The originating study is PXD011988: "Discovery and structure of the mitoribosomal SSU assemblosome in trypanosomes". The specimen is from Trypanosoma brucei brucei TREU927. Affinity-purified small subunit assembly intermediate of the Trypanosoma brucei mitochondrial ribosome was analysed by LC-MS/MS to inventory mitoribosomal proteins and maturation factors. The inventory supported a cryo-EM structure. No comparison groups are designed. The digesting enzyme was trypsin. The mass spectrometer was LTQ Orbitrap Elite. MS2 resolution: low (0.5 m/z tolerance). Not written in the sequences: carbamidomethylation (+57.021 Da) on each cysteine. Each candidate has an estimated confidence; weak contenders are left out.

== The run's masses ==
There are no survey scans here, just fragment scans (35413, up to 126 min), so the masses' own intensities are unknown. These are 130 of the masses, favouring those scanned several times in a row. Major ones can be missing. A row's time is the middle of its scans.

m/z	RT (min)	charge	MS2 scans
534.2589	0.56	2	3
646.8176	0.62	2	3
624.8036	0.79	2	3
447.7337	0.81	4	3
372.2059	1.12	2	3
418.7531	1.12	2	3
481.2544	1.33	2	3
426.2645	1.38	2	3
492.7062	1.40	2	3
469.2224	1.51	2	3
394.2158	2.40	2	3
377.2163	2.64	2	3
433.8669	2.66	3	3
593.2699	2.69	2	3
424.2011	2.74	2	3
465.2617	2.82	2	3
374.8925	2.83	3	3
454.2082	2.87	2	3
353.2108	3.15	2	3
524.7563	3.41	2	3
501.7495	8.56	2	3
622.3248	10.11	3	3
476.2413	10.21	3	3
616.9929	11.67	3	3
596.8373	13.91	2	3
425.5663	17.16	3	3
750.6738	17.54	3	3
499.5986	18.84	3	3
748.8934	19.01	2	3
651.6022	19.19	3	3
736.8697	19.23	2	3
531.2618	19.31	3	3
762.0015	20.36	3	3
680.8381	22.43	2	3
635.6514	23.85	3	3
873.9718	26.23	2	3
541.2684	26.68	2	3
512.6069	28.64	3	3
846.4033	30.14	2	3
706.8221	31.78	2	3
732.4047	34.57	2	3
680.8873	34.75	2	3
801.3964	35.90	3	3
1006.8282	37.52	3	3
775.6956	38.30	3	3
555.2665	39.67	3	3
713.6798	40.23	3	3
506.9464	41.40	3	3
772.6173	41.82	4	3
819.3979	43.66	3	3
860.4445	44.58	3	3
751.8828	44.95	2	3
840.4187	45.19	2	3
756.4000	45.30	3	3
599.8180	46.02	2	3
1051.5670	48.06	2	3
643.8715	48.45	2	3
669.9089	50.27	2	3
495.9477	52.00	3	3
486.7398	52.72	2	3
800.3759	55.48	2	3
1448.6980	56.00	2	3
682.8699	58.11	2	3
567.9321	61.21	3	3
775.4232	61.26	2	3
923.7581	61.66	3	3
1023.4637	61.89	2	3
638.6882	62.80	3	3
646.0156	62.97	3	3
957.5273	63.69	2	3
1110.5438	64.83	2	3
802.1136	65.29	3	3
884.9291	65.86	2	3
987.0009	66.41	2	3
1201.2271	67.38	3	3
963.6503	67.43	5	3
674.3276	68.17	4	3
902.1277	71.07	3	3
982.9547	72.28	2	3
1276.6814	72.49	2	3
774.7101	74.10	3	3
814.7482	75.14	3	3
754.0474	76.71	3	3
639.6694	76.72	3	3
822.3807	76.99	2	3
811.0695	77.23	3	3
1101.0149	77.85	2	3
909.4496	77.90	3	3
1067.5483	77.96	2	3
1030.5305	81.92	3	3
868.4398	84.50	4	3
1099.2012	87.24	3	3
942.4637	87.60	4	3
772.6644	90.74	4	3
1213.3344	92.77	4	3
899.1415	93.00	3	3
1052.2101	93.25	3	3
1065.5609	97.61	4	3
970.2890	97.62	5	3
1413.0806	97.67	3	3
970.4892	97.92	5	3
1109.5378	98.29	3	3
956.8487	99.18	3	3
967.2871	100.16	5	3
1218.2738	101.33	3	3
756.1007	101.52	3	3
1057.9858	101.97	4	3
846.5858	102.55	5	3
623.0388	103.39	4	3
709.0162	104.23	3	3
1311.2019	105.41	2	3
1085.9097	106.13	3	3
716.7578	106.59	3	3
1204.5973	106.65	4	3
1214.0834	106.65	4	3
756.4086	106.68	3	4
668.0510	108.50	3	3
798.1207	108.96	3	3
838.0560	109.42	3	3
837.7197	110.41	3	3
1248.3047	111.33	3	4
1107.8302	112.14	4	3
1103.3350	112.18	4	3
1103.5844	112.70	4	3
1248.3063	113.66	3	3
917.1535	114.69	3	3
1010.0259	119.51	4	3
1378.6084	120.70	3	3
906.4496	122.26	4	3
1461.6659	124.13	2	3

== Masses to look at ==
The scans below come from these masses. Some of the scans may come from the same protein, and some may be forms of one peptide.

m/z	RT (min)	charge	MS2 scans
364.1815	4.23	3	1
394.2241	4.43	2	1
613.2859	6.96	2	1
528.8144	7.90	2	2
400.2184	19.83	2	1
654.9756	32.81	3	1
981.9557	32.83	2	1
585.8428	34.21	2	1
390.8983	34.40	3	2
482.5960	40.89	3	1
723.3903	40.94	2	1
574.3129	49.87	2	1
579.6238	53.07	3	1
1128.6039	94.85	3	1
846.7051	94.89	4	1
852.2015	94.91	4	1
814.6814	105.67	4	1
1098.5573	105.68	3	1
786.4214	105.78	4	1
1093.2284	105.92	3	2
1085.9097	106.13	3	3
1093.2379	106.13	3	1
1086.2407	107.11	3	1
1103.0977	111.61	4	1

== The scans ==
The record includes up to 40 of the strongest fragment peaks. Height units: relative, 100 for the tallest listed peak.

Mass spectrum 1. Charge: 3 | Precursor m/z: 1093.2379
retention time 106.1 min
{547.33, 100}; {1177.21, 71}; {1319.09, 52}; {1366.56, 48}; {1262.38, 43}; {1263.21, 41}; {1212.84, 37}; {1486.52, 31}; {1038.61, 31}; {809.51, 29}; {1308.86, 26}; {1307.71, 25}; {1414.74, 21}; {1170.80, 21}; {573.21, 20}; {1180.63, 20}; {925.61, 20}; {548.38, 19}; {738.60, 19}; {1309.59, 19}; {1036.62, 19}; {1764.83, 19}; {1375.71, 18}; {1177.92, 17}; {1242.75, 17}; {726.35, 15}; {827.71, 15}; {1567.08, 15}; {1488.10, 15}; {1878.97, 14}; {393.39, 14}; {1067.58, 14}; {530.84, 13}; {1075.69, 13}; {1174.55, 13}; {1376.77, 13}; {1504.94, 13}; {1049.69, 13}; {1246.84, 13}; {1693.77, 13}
ID: VALDENIVALQNALVSNIAQIQEFDPGFAR + a sodium ion in place of a proton (+21.982 Da) (site open)
Confidence in the match: tentative
Source protein: Uncharacterized protein (TB927.1.1390, Q4GZ80), if the peptide is right
Fragment matches: 393.39 (y3+), 547.33 (y5+), 809.51 (y7+), 1177.21 (y21++), 1212.84 (y22++), 1262.38 (y23++), 1319.09 (y24++), 1375.71 (y25++), 925.61 (b9+), 1038.61 (b10+), 1764.83 (b17+), 1308.86 (b24++), 1366.56 (b25++), 1414.74 (b26++), 548.38 (y5+ isotope)

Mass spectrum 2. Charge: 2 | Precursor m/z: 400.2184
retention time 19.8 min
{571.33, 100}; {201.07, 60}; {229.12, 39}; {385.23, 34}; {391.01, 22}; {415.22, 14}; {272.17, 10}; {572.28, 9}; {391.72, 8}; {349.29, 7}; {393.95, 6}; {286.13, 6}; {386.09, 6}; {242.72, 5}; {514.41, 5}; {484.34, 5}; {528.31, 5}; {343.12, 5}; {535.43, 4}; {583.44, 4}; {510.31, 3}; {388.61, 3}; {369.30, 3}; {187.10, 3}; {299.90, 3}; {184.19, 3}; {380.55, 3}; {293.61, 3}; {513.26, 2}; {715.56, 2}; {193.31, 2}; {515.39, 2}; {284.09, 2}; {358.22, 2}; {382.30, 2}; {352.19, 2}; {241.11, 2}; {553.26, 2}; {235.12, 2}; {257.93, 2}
ID: DLGEIPR
Confidence in the match: firm
Source protein: Uncharacterized protein (TB927.1.1390, Q4GZ80)
Fragment matches: 272.17 (y2+), 385.23 (y3+), 514.41 (y4+), 571.33 (y5+), 229.12 (b2+), 286.13 (b3+), 415.22 (b4+), 528.31 (b5+), 510.31 (b5-H2O+), 201.07 (a2+), 391.01 (parent-H2O++), 386.09 (y3+ isotope), 515.39 (y4+ isotope), 572.28 (y5+ isotope)

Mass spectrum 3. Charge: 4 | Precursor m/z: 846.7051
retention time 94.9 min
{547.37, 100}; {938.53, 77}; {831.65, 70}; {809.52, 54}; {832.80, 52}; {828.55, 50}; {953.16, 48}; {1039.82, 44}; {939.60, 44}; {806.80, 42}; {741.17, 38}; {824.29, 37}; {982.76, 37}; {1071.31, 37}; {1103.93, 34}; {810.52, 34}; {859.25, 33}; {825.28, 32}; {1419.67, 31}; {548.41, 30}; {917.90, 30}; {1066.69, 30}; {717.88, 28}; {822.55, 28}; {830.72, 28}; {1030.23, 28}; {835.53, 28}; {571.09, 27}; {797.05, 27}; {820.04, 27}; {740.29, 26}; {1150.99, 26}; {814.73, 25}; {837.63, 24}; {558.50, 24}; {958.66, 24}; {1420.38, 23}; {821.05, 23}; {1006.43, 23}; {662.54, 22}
ID: KVALDENIVALQNALVSNIAQIQEFDPGFAR
Confidence in the match: good
Source protein: Uncharacterized protein (TB927.1.1390, Q4GZ80)
Fragment matches: 547.37 (y5+), 662.54 (y6+), 809.52 (y7+), 938.53 (y8+), 1066.69 (y9+), 953.16 (y17++), 982.76 (b9+), 797.05 (b15++), 1419.67 (b26++), 1420.38 (y26-H2O++), 837.63 (b16-H2O++), 1030.23 (b20-H2O++), 1150.99 (b22-H2O++), 548.41 (y5+ isotope), 810.52 (y7+ isotope), 939.60 (y8+ isotope)

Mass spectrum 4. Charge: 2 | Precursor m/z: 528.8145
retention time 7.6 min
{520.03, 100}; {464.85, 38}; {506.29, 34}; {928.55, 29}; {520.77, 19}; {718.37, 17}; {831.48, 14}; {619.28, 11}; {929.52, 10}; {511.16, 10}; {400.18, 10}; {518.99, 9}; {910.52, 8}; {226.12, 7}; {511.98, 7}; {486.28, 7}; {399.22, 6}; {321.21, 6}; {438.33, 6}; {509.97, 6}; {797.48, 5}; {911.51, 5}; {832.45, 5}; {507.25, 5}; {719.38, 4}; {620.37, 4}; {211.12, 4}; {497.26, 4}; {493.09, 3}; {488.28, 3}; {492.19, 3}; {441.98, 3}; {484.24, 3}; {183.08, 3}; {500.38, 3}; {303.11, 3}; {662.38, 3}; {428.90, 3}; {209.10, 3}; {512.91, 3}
ID: KPLVMNNIK
Confidence in the match: firm
Source protein: Uncharacterized protein (TB927.1.1390, Q4GZ80)
Fragment matches: 488.28 (y4+), 619.28 (y5+), 718.37 (y6+), 831.48 (y7+), 928.55 (y8+), 464.85 (y8++), 226.12 (b2+), 438.33 (b4+), 797.48 (b7+), 910.52 (b8+), 209.10 (b2-NH3+), 321.21 (b3-H2O+), 520.03 (parent-H2O++), 520.77 (parent-NH3++), 620.37 (y5+ isotope), 719.38 (y6+ isotope), 832.45 (y7+ isotope), 929.52 (y8+ isotope)

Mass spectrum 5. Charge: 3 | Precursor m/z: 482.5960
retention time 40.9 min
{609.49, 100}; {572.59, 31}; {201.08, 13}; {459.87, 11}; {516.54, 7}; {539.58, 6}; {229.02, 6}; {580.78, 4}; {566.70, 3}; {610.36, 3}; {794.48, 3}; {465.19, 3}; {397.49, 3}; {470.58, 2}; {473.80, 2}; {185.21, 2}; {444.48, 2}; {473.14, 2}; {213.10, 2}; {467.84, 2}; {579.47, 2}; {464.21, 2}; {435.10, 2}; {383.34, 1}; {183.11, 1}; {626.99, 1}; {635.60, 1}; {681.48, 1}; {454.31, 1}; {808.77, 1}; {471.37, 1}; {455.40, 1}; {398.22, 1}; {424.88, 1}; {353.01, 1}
ID: DLGEIPRDYVLR
Confidence in the match: good
Source protein: Uncharacterized protein (TB927.1.1390, Q4GZ80)
Fragment matches: 459.87 (y7++), 516.54 (y8++), 580.78 (y9++), 609.49 (y10++), 229.02 (b2+), 201.08 (a2+)

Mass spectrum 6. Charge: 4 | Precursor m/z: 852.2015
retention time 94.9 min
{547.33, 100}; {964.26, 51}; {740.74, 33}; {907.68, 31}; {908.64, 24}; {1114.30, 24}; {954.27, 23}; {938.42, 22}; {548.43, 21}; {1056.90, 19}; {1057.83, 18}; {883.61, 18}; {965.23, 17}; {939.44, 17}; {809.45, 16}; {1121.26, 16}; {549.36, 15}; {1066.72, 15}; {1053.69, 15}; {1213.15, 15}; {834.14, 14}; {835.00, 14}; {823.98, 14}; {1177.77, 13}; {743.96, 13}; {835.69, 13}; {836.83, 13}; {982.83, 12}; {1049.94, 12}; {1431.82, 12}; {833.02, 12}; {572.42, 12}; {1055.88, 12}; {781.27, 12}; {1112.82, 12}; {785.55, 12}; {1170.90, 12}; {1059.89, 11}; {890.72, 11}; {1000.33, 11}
ID: no confident match

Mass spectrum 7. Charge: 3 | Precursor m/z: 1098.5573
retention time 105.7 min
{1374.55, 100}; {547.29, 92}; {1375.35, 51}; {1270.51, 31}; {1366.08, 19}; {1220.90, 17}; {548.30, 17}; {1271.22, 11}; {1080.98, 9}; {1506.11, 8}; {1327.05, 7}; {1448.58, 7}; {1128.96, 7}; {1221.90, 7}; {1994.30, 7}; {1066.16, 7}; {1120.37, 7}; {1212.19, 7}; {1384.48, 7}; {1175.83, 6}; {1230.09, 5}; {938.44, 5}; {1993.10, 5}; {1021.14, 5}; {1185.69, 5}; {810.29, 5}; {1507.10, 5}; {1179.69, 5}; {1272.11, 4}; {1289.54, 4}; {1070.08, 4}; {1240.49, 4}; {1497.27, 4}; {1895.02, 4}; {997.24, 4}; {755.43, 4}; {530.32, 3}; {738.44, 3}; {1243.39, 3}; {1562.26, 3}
ID: unassigned

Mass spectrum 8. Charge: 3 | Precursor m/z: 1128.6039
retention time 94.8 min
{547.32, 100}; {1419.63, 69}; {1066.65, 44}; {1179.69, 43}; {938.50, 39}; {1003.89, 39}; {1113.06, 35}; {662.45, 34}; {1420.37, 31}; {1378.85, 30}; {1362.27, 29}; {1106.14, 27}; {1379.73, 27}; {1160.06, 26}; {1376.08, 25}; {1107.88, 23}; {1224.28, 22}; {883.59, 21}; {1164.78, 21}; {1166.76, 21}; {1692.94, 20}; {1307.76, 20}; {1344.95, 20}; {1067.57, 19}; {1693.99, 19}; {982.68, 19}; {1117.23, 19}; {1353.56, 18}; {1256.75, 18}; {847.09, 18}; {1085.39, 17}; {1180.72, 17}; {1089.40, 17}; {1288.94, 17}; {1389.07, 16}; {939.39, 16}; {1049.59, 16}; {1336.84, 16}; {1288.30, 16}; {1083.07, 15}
Same neutral mass as scan 3, in a different charge state and at about the same time. Shared peaks include scan 3's b9+, b26++, y5+, y6+, y8+ and y9+.
ID: KVALDENIVALQNALVSNIAQIQEFDPGFAR
Confidence in the match: good
Source protein: Uncharacterized protein (TB927.1.1390, Q4GZ80)
Fragment matches: 547.32 (y5+), 662.45 (y6+), 938.50 (y8+), 1066.65 (y9+), 1179.69 (y10+), 1307.76 (y11+), 1378.85 (y12+), 1692.94 (y15+), 883.59 (b8+), 982.68 (b9+), 1166.76 (b11+), 1003.89 (b19++), 1160.06 (b22++), 1288.30 (b24++), 1419.63 (b26++), 1049.59 (y9-NH3+), 1420.37 (y26-H2O++), 939.39 (y8+ isotope), 1067.57 (y9+ isotope), 1180.72 (y10+ isotope), 1379.73 (y12+ isotope), 1693.99 (y15+ isotope)

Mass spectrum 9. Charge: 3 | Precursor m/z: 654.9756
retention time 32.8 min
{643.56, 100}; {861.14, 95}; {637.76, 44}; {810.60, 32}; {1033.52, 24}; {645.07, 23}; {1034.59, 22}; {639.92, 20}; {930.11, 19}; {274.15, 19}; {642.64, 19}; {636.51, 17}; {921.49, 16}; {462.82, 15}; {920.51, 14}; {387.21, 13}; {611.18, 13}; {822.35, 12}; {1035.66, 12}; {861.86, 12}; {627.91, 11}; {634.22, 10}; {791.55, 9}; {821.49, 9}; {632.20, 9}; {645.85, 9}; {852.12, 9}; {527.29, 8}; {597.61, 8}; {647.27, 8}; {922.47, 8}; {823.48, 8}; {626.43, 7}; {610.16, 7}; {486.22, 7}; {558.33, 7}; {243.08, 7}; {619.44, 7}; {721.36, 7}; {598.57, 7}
ID: NQTNNLYYYYVHQSR
Confidence in the match: good
Source protein: Uncharacterized protein (TB927.1.1390, Q4GZ80)
Fragment matches: 527.29 (y4+), 626.43 (y5+), 558.33 (y8++), 639.92 (y9++), 810.60 (y12++), 861.14 (y13++), 243.08 (b2+)

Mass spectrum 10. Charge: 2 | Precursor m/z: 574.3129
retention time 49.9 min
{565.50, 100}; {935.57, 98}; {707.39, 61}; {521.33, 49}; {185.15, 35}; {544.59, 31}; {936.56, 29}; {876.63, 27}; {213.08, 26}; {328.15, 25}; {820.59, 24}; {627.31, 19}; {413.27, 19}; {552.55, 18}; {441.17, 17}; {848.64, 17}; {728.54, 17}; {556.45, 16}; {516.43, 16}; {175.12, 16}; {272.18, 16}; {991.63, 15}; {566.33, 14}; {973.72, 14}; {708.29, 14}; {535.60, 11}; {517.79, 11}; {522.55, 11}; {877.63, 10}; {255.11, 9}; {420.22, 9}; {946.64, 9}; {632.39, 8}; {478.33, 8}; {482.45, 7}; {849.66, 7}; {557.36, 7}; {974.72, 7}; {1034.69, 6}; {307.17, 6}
ID: LVDLWTICK
Confidence in the match: firm
Source protein: Uncharacterized protein (TB927.1.1390, Q4GZ80)
Fragment matches: 307.17 (y2+), 420.22 (y3+), 521.33 (y4+), 707.39 (y5+), 820.59 (y6+), 935.57 (y7+), 1034.69 (y8+), 517.79 (y8++), 213.08 (b2+), 328.15 (b3+), 441.17 (b4+), 627.31 (b5+), 728.54 (b6+), 185.15 (a2+), 413.27 (a4+), 565.50 (parent-H2O++), 708.29 (y5+ isotope), 936.56 (y7+ isotope)

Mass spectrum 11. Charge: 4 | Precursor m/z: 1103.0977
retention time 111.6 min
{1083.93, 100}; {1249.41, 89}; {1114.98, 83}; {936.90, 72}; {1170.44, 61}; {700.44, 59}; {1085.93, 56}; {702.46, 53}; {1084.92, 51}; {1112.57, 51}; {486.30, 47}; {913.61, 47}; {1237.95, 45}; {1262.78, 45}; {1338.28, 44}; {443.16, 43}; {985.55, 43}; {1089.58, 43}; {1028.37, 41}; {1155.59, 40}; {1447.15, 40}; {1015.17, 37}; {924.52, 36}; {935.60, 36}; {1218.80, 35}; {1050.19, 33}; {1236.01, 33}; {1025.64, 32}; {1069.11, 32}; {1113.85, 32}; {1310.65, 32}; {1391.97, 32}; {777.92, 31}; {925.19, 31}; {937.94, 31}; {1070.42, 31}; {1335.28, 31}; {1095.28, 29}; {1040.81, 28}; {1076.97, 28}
ID: unassigned

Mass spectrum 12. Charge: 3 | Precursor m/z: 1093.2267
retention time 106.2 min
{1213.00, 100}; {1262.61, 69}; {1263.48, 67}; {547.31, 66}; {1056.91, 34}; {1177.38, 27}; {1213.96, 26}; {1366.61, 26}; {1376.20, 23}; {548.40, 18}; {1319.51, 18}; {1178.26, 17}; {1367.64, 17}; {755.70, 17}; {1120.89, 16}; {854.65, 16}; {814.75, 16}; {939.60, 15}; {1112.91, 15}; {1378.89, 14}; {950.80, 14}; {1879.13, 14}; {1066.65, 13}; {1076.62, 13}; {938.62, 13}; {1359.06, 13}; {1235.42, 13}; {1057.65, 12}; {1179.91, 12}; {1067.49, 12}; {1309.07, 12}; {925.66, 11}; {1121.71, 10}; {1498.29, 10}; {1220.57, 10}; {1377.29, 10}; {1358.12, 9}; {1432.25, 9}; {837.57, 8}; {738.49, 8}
ID: none found

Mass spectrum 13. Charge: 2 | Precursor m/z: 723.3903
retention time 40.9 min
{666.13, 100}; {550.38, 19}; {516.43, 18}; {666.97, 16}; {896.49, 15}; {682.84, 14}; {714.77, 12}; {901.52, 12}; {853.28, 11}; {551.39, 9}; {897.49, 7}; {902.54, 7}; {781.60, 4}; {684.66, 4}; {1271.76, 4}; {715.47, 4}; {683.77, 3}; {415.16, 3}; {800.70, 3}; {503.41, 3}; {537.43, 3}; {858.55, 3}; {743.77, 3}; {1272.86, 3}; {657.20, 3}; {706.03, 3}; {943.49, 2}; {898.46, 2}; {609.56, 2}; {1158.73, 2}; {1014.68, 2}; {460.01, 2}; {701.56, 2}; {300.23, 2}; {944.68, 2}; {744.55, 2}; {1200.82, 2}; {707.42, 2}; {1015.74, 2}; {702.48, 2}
The same neutral mass as scan 5, at another charge and at about the same time. Shared peaks include scan 5's y7++, y8++ and y10++.
ID: DLGEIPRDYVLR
Confidence in the match: firm
Source protein: Uncharacterized protein (TB927.1.1390, Q4GZ80)
Fragment matches: 550.38 (y4+), 460.01 (y7++), 516.43 (y8++), 609.56 (y10++), 666.13 (y11++), 415.16 (b4+), 781.60 (b7+), 896.49 (b8+), 1158.73 (b10+), 1271.76 (b11+), 901.52 (y7-NH3+), 1014.68 (y8-NH3+), 714.77 (parent-H2O++), 551.39 (y4+ isotope), 897.49 (b8+ isotope), 902.54 (y7-NH3+ isotope), 1015.74 (y8-NH3+ isotope), 1272.86 (b11+ isotope)

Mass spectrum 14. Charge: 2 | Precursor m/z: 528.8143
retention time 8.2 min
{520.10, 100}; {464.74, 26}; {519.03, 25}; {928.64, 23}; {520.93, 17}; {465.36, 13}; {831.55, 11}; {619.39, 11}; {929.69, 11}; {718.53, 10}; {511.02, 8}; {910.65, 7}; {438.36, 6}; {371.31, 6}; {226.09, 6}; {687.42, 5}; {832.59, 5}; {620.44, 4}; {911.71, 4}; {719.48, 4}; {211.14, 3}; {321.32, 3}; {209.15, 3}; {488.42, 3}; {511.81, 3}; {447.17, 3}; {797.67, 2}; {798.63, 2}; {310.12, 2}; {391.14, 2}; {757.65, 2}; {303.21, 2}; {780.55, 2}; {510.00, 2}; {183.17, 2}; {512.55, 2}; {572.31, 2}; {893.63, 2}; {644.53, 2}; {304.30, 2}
The same precursor as scan 4. The peaks in common include scan 4's b7+, b8+, y4+, y5+, y6+, y7+, y8+ and y8++.
ID: KPLVMNNIK
Confidence in the match: firm
Source protein: Uncharacterized protein (TB927.1.1390, Q4GZ80)
Fragment matches: 488.42 (y4+), 619.39 (y5+), 718.53 (y6+), 831.55 (y7+), 928.64 (y8+), 464.74 (y8++), 226.09 (b2+), 438.36 (b4+), 797.67 (b7+), 910.65 (b8+), 209.15 (b2-NH3+), 321.32 (b3-H2O+), 780.55 (b7-NH3+), 893.63 (b8-NH3+), 520.10 (parent-H2O++), 620.44 (y5+ isotope), 719.48 (y6+ isotope), 832.59 (y7+ isotope), 911.71 (b8+ isotope), 929.69 (y8+ isotope)

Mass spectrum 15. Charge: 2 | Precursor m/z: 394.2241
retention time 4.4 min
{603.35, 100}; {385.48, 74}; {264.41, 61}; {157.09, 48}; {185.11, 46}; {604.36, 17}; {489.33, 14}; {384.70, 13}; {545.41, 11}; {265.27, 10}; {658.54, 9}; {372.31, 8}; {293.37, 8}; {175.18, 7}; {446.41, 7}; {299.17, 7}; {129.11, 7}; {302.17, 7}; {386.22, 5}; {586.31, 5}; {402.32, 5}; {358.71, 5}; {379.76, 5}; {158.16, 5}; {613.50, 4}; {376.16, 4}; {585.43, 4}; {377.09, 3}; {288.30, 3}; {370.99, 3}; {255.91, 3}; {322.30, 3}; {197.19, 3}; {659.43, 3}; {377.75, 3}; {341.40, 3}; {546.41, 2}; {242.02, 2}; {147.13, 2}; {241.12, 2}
ID: AINSNIR
Confidence in the match: good
Source protein: Uncharacterized protein (TB927.1.1390, Q4GZ80)
Fragment matches: 175.18 (y1+), 288.30 (y2+), 402.32 (y3+), 489.33 (y4+), 603.35 (y5+), 302.17 (y5++), 358.71 (y6++), 185.11 (b2+), 299.17 (b3+), 386.22 (b4+), 613.50 (b6+), 586.31 (y5-NH3+), 157.09 (a2+), 385.48 (parent-H2O++), 604.36 (y5+ isotope)

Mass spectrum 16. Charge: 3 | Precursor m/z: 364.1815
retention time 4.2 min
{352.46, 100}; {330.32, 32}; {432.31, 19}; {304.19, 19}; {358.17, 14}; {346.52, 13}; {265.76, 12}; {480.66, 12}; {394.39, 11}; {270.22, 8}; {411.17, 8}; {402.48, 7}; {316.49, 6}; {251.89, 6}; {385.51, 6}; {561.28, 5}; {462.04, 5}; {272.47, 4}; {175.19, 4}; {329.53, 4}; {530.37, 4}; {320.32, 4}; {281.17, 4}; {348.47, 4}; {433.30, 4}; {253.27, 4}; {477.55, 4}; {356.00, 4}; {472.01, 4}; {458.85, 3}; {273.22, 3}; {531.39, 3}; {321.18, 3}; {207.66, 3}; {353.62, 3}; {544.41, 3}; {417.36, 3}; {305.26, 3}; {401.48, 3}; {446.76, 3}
ID: LRMEEQER
Confidence in the match: firm
Source protein: Uncharacterized protein (TB927.1.1390, Q4GZ80)
Fragment matches: 175.19 (y1+), 304.19 (y2+), 432.31 (y3+), 561.28 (y4+), 281.17 (y4++), 411.17 (y6++), 270.22 (b2+), 530.37 (b4+), 265.76 (b4++), 330.32 (b5++), 394.39 (b6++), 358.17 (parent-H2O+++), 433.30 (y3+ isotope)

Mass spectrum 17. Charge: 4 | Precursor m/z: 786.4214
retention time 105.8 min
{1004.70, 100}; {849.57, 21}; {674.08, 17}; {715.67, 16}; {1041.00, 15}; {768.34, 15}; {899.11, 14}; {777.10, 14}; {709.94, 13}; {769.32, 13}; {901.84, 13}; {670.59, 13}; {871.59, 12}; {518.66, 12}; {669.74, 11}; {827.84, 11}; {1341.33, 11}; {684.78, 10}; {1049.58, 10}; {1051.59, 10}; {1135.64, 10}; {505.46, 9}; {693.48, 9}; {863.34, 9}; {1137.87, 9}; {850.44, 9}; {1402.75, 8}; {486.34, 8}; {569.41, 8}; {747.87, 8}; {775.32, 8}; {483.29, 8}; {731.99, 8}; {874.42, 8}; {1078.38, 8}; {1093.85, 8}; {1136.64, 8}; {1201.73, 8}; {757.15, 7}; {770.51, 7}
ID: not identified

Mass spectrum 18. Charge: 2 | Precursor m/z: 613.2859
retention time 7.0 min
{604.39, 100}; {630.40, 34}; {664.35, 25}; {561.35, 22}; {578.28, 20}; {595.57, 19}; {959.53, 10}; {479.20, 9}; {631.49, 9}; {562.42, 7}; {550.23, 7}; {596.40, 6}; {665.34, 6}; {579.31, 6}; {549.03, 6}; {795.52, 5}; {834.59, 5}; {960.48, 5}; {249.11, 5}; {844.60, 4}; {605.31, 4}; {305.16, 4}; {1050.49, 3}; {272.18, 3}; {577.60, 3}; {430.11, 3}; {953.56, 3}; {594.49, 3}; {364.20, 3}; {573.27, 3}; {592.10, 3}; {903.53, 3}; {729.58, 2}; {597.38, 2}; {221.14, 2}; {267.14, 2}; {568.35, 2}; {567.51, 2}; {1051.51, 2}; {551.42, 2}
ID: EHDDVPLDSAK
Confidence in the match: firm
Source protein: Uncharacterized protein (TB927.1.1390, Q4GZ80)
Fragment matches: 305.16 (y3+), 630.40 (y6+), 729.58 (y7+), 844.60 (y8+), 959.53 (y9+), 549.03 (y10++), 267.14 (b2+), 249.11 (b2-H2O+), 364.20 (b3-H2O+), 479.20 (b4-H2O+), 578.28 (b5-H2O+), 903.53 (b8-H2O+), 568.35 (a5+), 604.39 (parent-H2O++), 579.31 (b5-H2O+ isotope), 631.49 (y6+ isotope), 960.48 (y9+ isotope)

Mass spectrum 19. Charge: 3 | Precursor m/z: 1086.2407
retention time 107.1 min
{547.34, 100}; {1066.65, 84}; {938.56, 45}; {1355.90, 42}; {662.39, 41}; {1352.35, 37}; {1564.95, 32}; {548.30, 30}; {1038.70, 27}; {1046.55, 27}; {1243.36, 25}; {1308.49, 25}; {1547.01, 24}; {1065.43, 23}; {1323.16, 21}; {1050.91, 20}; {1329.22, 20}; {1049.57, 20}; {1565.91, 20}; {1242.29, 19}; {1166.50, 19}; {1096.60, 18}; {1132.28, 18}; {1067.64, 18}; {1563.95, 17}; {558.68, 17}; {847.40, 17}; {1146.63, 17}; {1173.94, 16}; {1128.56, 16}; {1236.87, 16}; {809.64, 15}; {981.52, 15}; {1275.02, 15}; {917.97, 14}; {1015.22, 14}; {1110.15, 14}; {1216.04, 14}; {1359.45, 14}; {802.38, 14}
ID: VALDENIVALQNALVSNIAQ[+0.9840]IQEFDPGFAR
Confidence in the match: speculative
Other candidates: VALDENIVALQNALVSN[+0.9840]IAQIQEFDPGFAR, speculative; VALDENIVALQNALVSNIAQIQEFDPGFAR isolated at M+1, speculative; VALDENIVALQN[+0.9840]ALVSNIAQIQEFDPGFAR, speculative
Source protein: Uncharacterized protein (TB927.1.1390, Q4GZ80), if the peptide is right
Fragment matches (top candidate): 547.34 (y5+), 662.39 (y6+), 809.64 (y7+), 938.56 (y8+), 1066.65 (y9+), 847.40 (y15++), 1110.15 (y20++), 1038.70 (b10+), 1563.95 (b15+), 1096.60 (b21++), 1355.90 (b25++), 1049.57 (y9-NH3+), 1166.50 (y21++ or b11+), 1308.49 (y24++ or y11+), 548.30 (y5+ isotope), 1067.64 (y9+ isotope)

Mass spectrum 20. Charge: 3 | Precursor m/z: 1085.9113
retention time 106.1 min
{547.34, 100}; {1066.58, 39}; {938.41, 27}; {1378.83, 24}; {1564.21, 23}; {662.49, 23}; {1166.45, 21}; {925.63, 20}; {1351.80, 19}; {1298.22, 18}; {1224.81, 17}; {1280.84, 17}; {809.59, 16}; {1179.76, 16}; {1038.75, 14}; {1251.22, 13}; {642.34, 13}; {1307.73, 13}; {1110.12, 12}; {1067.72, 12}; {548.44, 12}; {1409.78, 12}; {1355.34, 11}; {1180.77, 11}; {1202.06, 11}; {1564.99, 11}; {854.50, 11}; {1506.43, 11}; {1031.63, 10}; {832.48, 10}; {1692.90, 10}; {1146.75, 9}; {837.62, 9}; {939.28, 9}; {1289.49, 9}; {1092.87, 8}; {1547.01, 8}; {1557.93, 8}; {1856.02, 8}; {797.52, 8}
Against scan 8, this peptide measures about 128.08 Da lighter. The peaks in common include that scan's y5+, y6+, y9+, y10+, y11+, y12+ and y15+. Shifted by that mass, divided by the ion's charge: scan 8's b9+ to 854.50 (b8+ here), b11+ to 1038.75 (b10+ here), b26++ to 1355.34 (b25++ here).
ID: VALDENIVALQNALVSNIAQIQEFDPGFAR
Confidence in the match: good
Source protein: Uncharacterized protein (TB927.1.1390, Q4GZ80)
Fragment matches: 547.34 (y5+), 662.49 (y6+), 809.59 (y7+), 1066.58 (y9+), 1179.76 (y10+), 1307.73 (y11+), 1378.83 (y12+), 1692.90 (y15+), 1166.45 (y21++), 1202.06 (y22++), 1251.22 (y23++), 642.34 (b6+), 854.50 (b8+), 925.63 (b9+), 1038.75 (b10+), 1280.84 (b12+), 1351.80 (b13+), 1355.34 (b25++), 837.62 (b8-NH3+), 1547.01 (b15-NH3+), 548.44 (y5+ isotope), 1067.72 (y9+ isotope), 1180.77 (y10+ isotope)

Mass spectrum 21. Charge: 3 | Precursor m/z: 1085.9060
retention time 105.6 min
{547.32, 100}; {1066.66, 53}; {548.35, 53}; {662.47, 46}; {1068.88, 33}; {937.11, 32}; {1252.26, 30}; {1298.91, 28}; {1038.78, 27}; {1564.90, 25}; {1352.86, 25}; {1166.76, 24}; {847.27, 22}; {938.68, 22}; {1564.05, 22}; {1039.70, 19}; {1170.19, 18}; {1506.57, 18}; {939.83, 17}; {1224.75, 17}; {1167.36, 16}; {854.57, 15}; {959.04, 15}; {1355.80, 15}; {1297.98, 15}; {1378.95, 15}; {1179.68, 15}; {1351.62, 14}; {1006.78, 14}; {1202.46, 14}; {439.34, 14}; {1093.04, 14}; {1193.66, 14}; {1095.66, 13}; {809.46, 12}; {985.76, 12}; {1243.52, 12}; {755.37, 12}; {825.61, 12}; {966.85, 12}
The same precursor as scan 20. Shared peaks include that scan's b8+, b10+, y5+, y6+, y7+, y9+, y10+ and y12+.
ID: VALDENIVALQNALVSNIAQIQEFDPGFAR
Confidence in the match: good
Source protein: Uncharacterized protein (TB927.1.1390, Q4GZ80)
Fragment matches: 547.32 (y5+), 662.47 (y6+), 809.46 (y7+), 938.68 (y8+), 1066.66 (y9+), 1179.68 (y10+), 1378.95 (y12+), 847.27 (y15++), 854.57 (b8+), 1038.78 (b10+), 1166.76 (b11+), 1564.05 (b15+), 1095.66 (b21++), 1297.98 (b24++), 1298.91 (y24-H2O++), 1039.70 (b10+ isotope), 1564.90 (b15+ isotope)

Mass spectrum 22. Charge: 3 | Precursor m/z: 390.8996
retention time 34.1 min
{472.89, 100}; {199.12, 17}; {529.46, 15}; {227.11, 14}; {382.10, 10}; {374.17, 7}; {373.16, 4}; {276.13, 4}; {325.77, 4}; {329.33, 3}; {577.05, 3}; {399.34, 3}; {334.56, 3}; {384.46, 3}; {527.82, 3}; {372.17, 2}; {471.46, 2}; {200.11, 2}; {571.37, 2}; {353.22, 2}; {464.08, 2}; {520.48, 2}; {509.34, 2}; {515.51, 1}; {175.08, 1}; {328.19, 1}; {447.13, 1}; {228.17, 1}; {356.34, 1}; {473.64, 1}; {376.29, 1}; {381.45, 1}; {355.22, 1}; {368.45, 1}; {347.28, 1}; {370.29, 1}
ID: LLFFHQPIR
Confidence in the match: good
Source protein: Uncharacterized protein (TB927.1.1390, Q4GZ80)
Fragment matches: 325.77 (y5++), 399.34 (y6++), 472.89 (y7++), 529.46 (y8++), 227.11 (b2+), 374.17 (b3+), 199.12 (a2+)

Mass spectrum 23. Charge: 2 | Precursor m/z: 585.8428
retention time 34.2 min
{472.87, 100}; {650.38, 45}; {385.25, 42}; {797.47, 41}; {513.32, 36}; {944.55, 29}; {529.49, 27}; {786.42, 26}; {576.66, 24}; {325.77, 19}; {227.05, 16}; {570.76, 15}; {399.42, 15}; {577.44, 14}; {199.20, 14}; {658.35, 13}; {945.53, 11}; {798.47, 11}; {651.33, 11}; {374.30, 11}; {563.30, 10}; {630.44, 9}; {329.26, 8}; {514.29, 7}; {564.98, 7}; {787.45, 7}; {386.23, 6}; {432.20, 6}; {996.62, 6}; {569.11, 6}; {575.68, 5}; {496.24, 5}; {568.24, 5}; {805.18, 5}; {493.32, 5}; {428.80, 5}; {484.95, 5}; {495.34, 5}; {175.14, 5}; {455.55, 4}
Same neutral mass as scan 22, in a different charge state and at about the same time. Shared peaks include that scan's b2+, b3+, y5++, y6++, y7++ and y8++.
ID: LLFFHQPIR
Confidence in the match: firm
Source protein: Uncharacterized protein (TB927.1.1390, Q4GZ80)
Fragment matches: 175.14 (y1+), 385.25 (y3+), 513.32 (y4+), 650.38 (y5+), 325.77 (y5++), 797.47 (y6+), 399.42 (y6++), 944.55 (y7+), 472.87 (y7++), 529.49 (y8++), 227.05 (b2+), 374.30 (b3+), 658.35 (b5+), 786.42 (b6+), 996.62 (b8+), 495.34 (y4-H2O+), 496.24 (y4-NH3+), 199.20 (a2+), 493.32 (a4+), 576.66 (parent-H2O++), 386.23 (y3+ isotope), 514.29 (y4+ isotope), 651.33 (y5+ isotope), 787.45 (b6+ isotope), 798.47 (y6+ isotope), 945.53 (y7+ isotope)

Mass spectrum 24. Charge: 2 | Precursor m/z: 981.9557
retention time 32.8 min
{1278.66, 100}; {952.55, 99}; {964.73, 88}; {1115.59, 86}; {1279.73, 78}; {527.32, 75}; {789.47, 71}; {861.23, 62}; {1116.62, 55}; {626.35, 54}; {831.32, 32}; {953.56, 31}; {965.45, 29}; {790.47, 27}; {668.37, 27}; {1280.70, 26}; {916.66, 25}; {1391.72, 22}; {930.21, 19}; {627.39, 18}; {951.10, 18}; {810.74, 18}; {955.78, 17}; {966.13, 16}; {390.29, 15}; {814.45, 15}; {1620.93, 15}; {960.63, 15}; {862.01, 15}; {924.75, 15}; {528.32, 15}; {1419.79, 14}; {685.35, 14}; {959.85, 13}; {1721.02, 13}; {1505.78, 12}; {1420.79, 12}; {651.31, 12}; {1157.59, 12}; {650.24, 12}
Same neutral mass as scan 9, at another charge and at about the same time. Recurring here: that scan's y4+, y5+, y12++ and y13++.
ID: NQTNNLYYYYVHQSR
Confidence in the match: firm
Source protein: Uncharacterized protein (TB927.1.1390, Q4GZ80)
Fragment matches: 390.29 (y3+), 527.32 (y4+), 626.35 (y5+), 789.47 (y6+), 952.55 (y7+), 1115.59 (y8+), 1278.66 (y9+), 1391.72 (y10+), 1505.78 (y11+), 810.74 (y12++), 1721.02 (y13+), 861.23 (y13++), 685.35 (b6+), 668.37 (b6-NH3+), 1157.59 (b9-NH3+), 528.32 (y4+ isotope), 627.39 (y5+ isotope), 790.47 (y6+ isotope), 953.56 (y7+ isotope), 1116.62 (y8+ isotope), 1279.73 (y9+ isotope)

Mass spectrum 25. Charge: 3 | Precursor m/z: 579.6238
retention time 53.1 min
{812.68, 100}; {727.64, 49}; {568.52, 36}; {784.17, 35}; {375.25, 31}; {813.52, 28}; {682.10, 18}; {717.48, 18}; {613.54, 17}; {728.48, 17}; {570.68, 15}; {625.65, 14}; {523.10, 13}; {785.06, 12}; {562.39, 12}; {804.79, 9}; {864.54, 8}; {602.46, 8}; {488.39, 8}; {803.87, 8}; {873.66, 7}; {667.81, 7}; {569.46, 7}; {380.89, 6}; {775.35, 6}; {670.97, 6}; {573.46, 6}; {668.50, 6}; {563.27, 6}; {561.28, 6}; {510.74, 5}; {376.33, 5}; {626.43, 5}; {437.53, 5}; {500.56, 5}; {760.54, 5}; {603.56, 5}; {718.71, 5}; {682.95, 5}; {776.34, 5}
ID: unidentified

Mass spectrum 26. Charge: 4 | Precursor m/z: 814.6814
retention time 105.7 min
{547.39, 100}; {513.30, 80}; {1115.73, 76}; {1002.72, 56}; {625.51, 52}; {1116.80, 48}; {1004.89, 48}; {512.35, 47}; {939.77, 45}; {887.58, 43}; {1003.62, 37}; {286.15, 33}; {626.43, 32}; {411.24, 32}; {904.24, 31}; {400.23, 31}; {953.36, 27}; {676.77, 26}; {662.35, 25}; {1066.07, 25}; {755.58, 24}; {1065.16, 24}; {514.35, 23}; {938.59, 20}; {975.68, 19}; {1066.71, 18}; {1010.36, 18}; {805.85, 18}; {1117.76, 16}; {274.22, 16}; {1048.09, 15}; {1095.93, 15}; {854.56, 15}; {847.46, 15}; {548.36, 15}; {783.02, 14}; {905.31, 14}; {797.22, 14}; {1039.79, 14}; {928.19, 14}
Same neutral mass as scan 21, in a different charge state and at about the same time. Recurring here: that scan's b8+, b21++, y5+, y6+, y8+ and y9+.
ID: VALDENIVALQNALVSNIAQIQEFDPGFAR
Confidence in the match: tentative
Source protein: Uncharacterized protein (TB927.1.1390, Q4GZ80), if the peptide is right
Fragment matches: 547.39 (y5+), 274.22 (y5++), 662.35 (y6+), 938.59 (y8+), 1066.71 (y9+), 953.36 (y17++), 755.58 (b7+), 854.56 (b8+), 939.77 (b18++), 1095.93 (b21++), 548.36 (y5+ isotope)

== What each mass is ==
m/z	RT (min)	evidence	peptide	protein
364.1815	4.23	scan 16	LRMEEQER	Uncharacterized protein (Q4GZ80)
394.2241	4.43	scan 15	AINSNIR	Uncharacterized protein (Q4GZ80)
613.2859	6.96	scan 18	EHDDVPLDSAK	Uncharacterized protein (Q4GZ80)
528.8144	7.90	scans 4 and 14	KPLVMNNIK	Uncharacterized protein (Q4GZ80)
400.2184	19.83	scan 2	DLGEIPR	Uncharacterized protein (Q4GZ80)
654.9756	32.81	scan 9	NQTNNLYYYYVHQSR	Uncharacterized protein (Q4GZ80)
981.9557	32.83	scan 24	NQTNNLYYYYVHQSR	Uncharacterized protein (Q4GZ80)
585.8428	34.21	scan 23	LLFFHQPIR	Uncharacterized protein (Q4GZ80)
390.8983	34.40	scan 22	LLFFHQPIR	Uncharacterized protein (Q4GZ80)
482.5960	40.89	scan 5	DLGEIPRDYVLR	Uncharacterized protein (Q4GZ80)
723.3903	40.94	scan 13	DLGEIPRDYVLR	Uncharacterized protein (Q4GZ80)
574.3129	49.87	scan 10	LVDLWTICK	Uncharacterized protein (Q4GZ80)
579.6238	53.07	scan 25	unknown	-
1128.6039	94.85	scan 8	KVALDENIVALQNALVSNIAQIQEFDPGFAR	Uncharacterized protein (Q4GZ80)
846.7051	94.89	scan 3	KVALDENIVALQNALVSNIAQIQEFDPGFAR	Uncharacterized protein (Q4GZ80)
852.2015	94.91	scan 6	unknown	-
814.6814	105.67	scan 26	VALDENIVALQNALVSNIAQIQEFDPGFAR (uncertain)	Uncharacterized protein (Q4GZ80), if the peptide is right
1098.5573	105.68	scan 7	unknown	-
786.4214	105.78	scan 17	unknown	-
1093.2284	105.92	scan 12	unknown	-
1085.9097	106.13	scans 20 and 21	VALDENIVALQNALVSNIAQIQEFDPGFAR	Uncharacterized protein (Q4GZ80)
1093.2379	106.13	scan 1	VALDENIVALQNALVSNIAQIQEFDPGFAR, carrying a sodium ion in place of a proton (+21.982 Da) at an undetermined site (only a guess)	Uncharacterized protein (Q4GZ80), if the peptide is right
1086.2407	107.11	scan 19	VALDENIVALQNALVSNIAQ[+0.9840]IQEFDPGFAR (only a guess)	Uncharacterized protein (Q4GZ80), if the peptide is right
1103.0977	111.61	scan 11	unknown	-

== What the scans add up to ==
- Scans 2, 3, 4, 5, 8, 9, 10, 13, 14, 15, 16, 18, 20, 21, 22, 23 and 24: 11 peptides of Uncharacterized protein (TB927.1.1390, Q4GZ80). These scans cover residues 44-50, 55-63, 68-108, 128-142, 171-178 and 180-210 of its 245 residues. Scans 1, 19 and 26 may belong here too.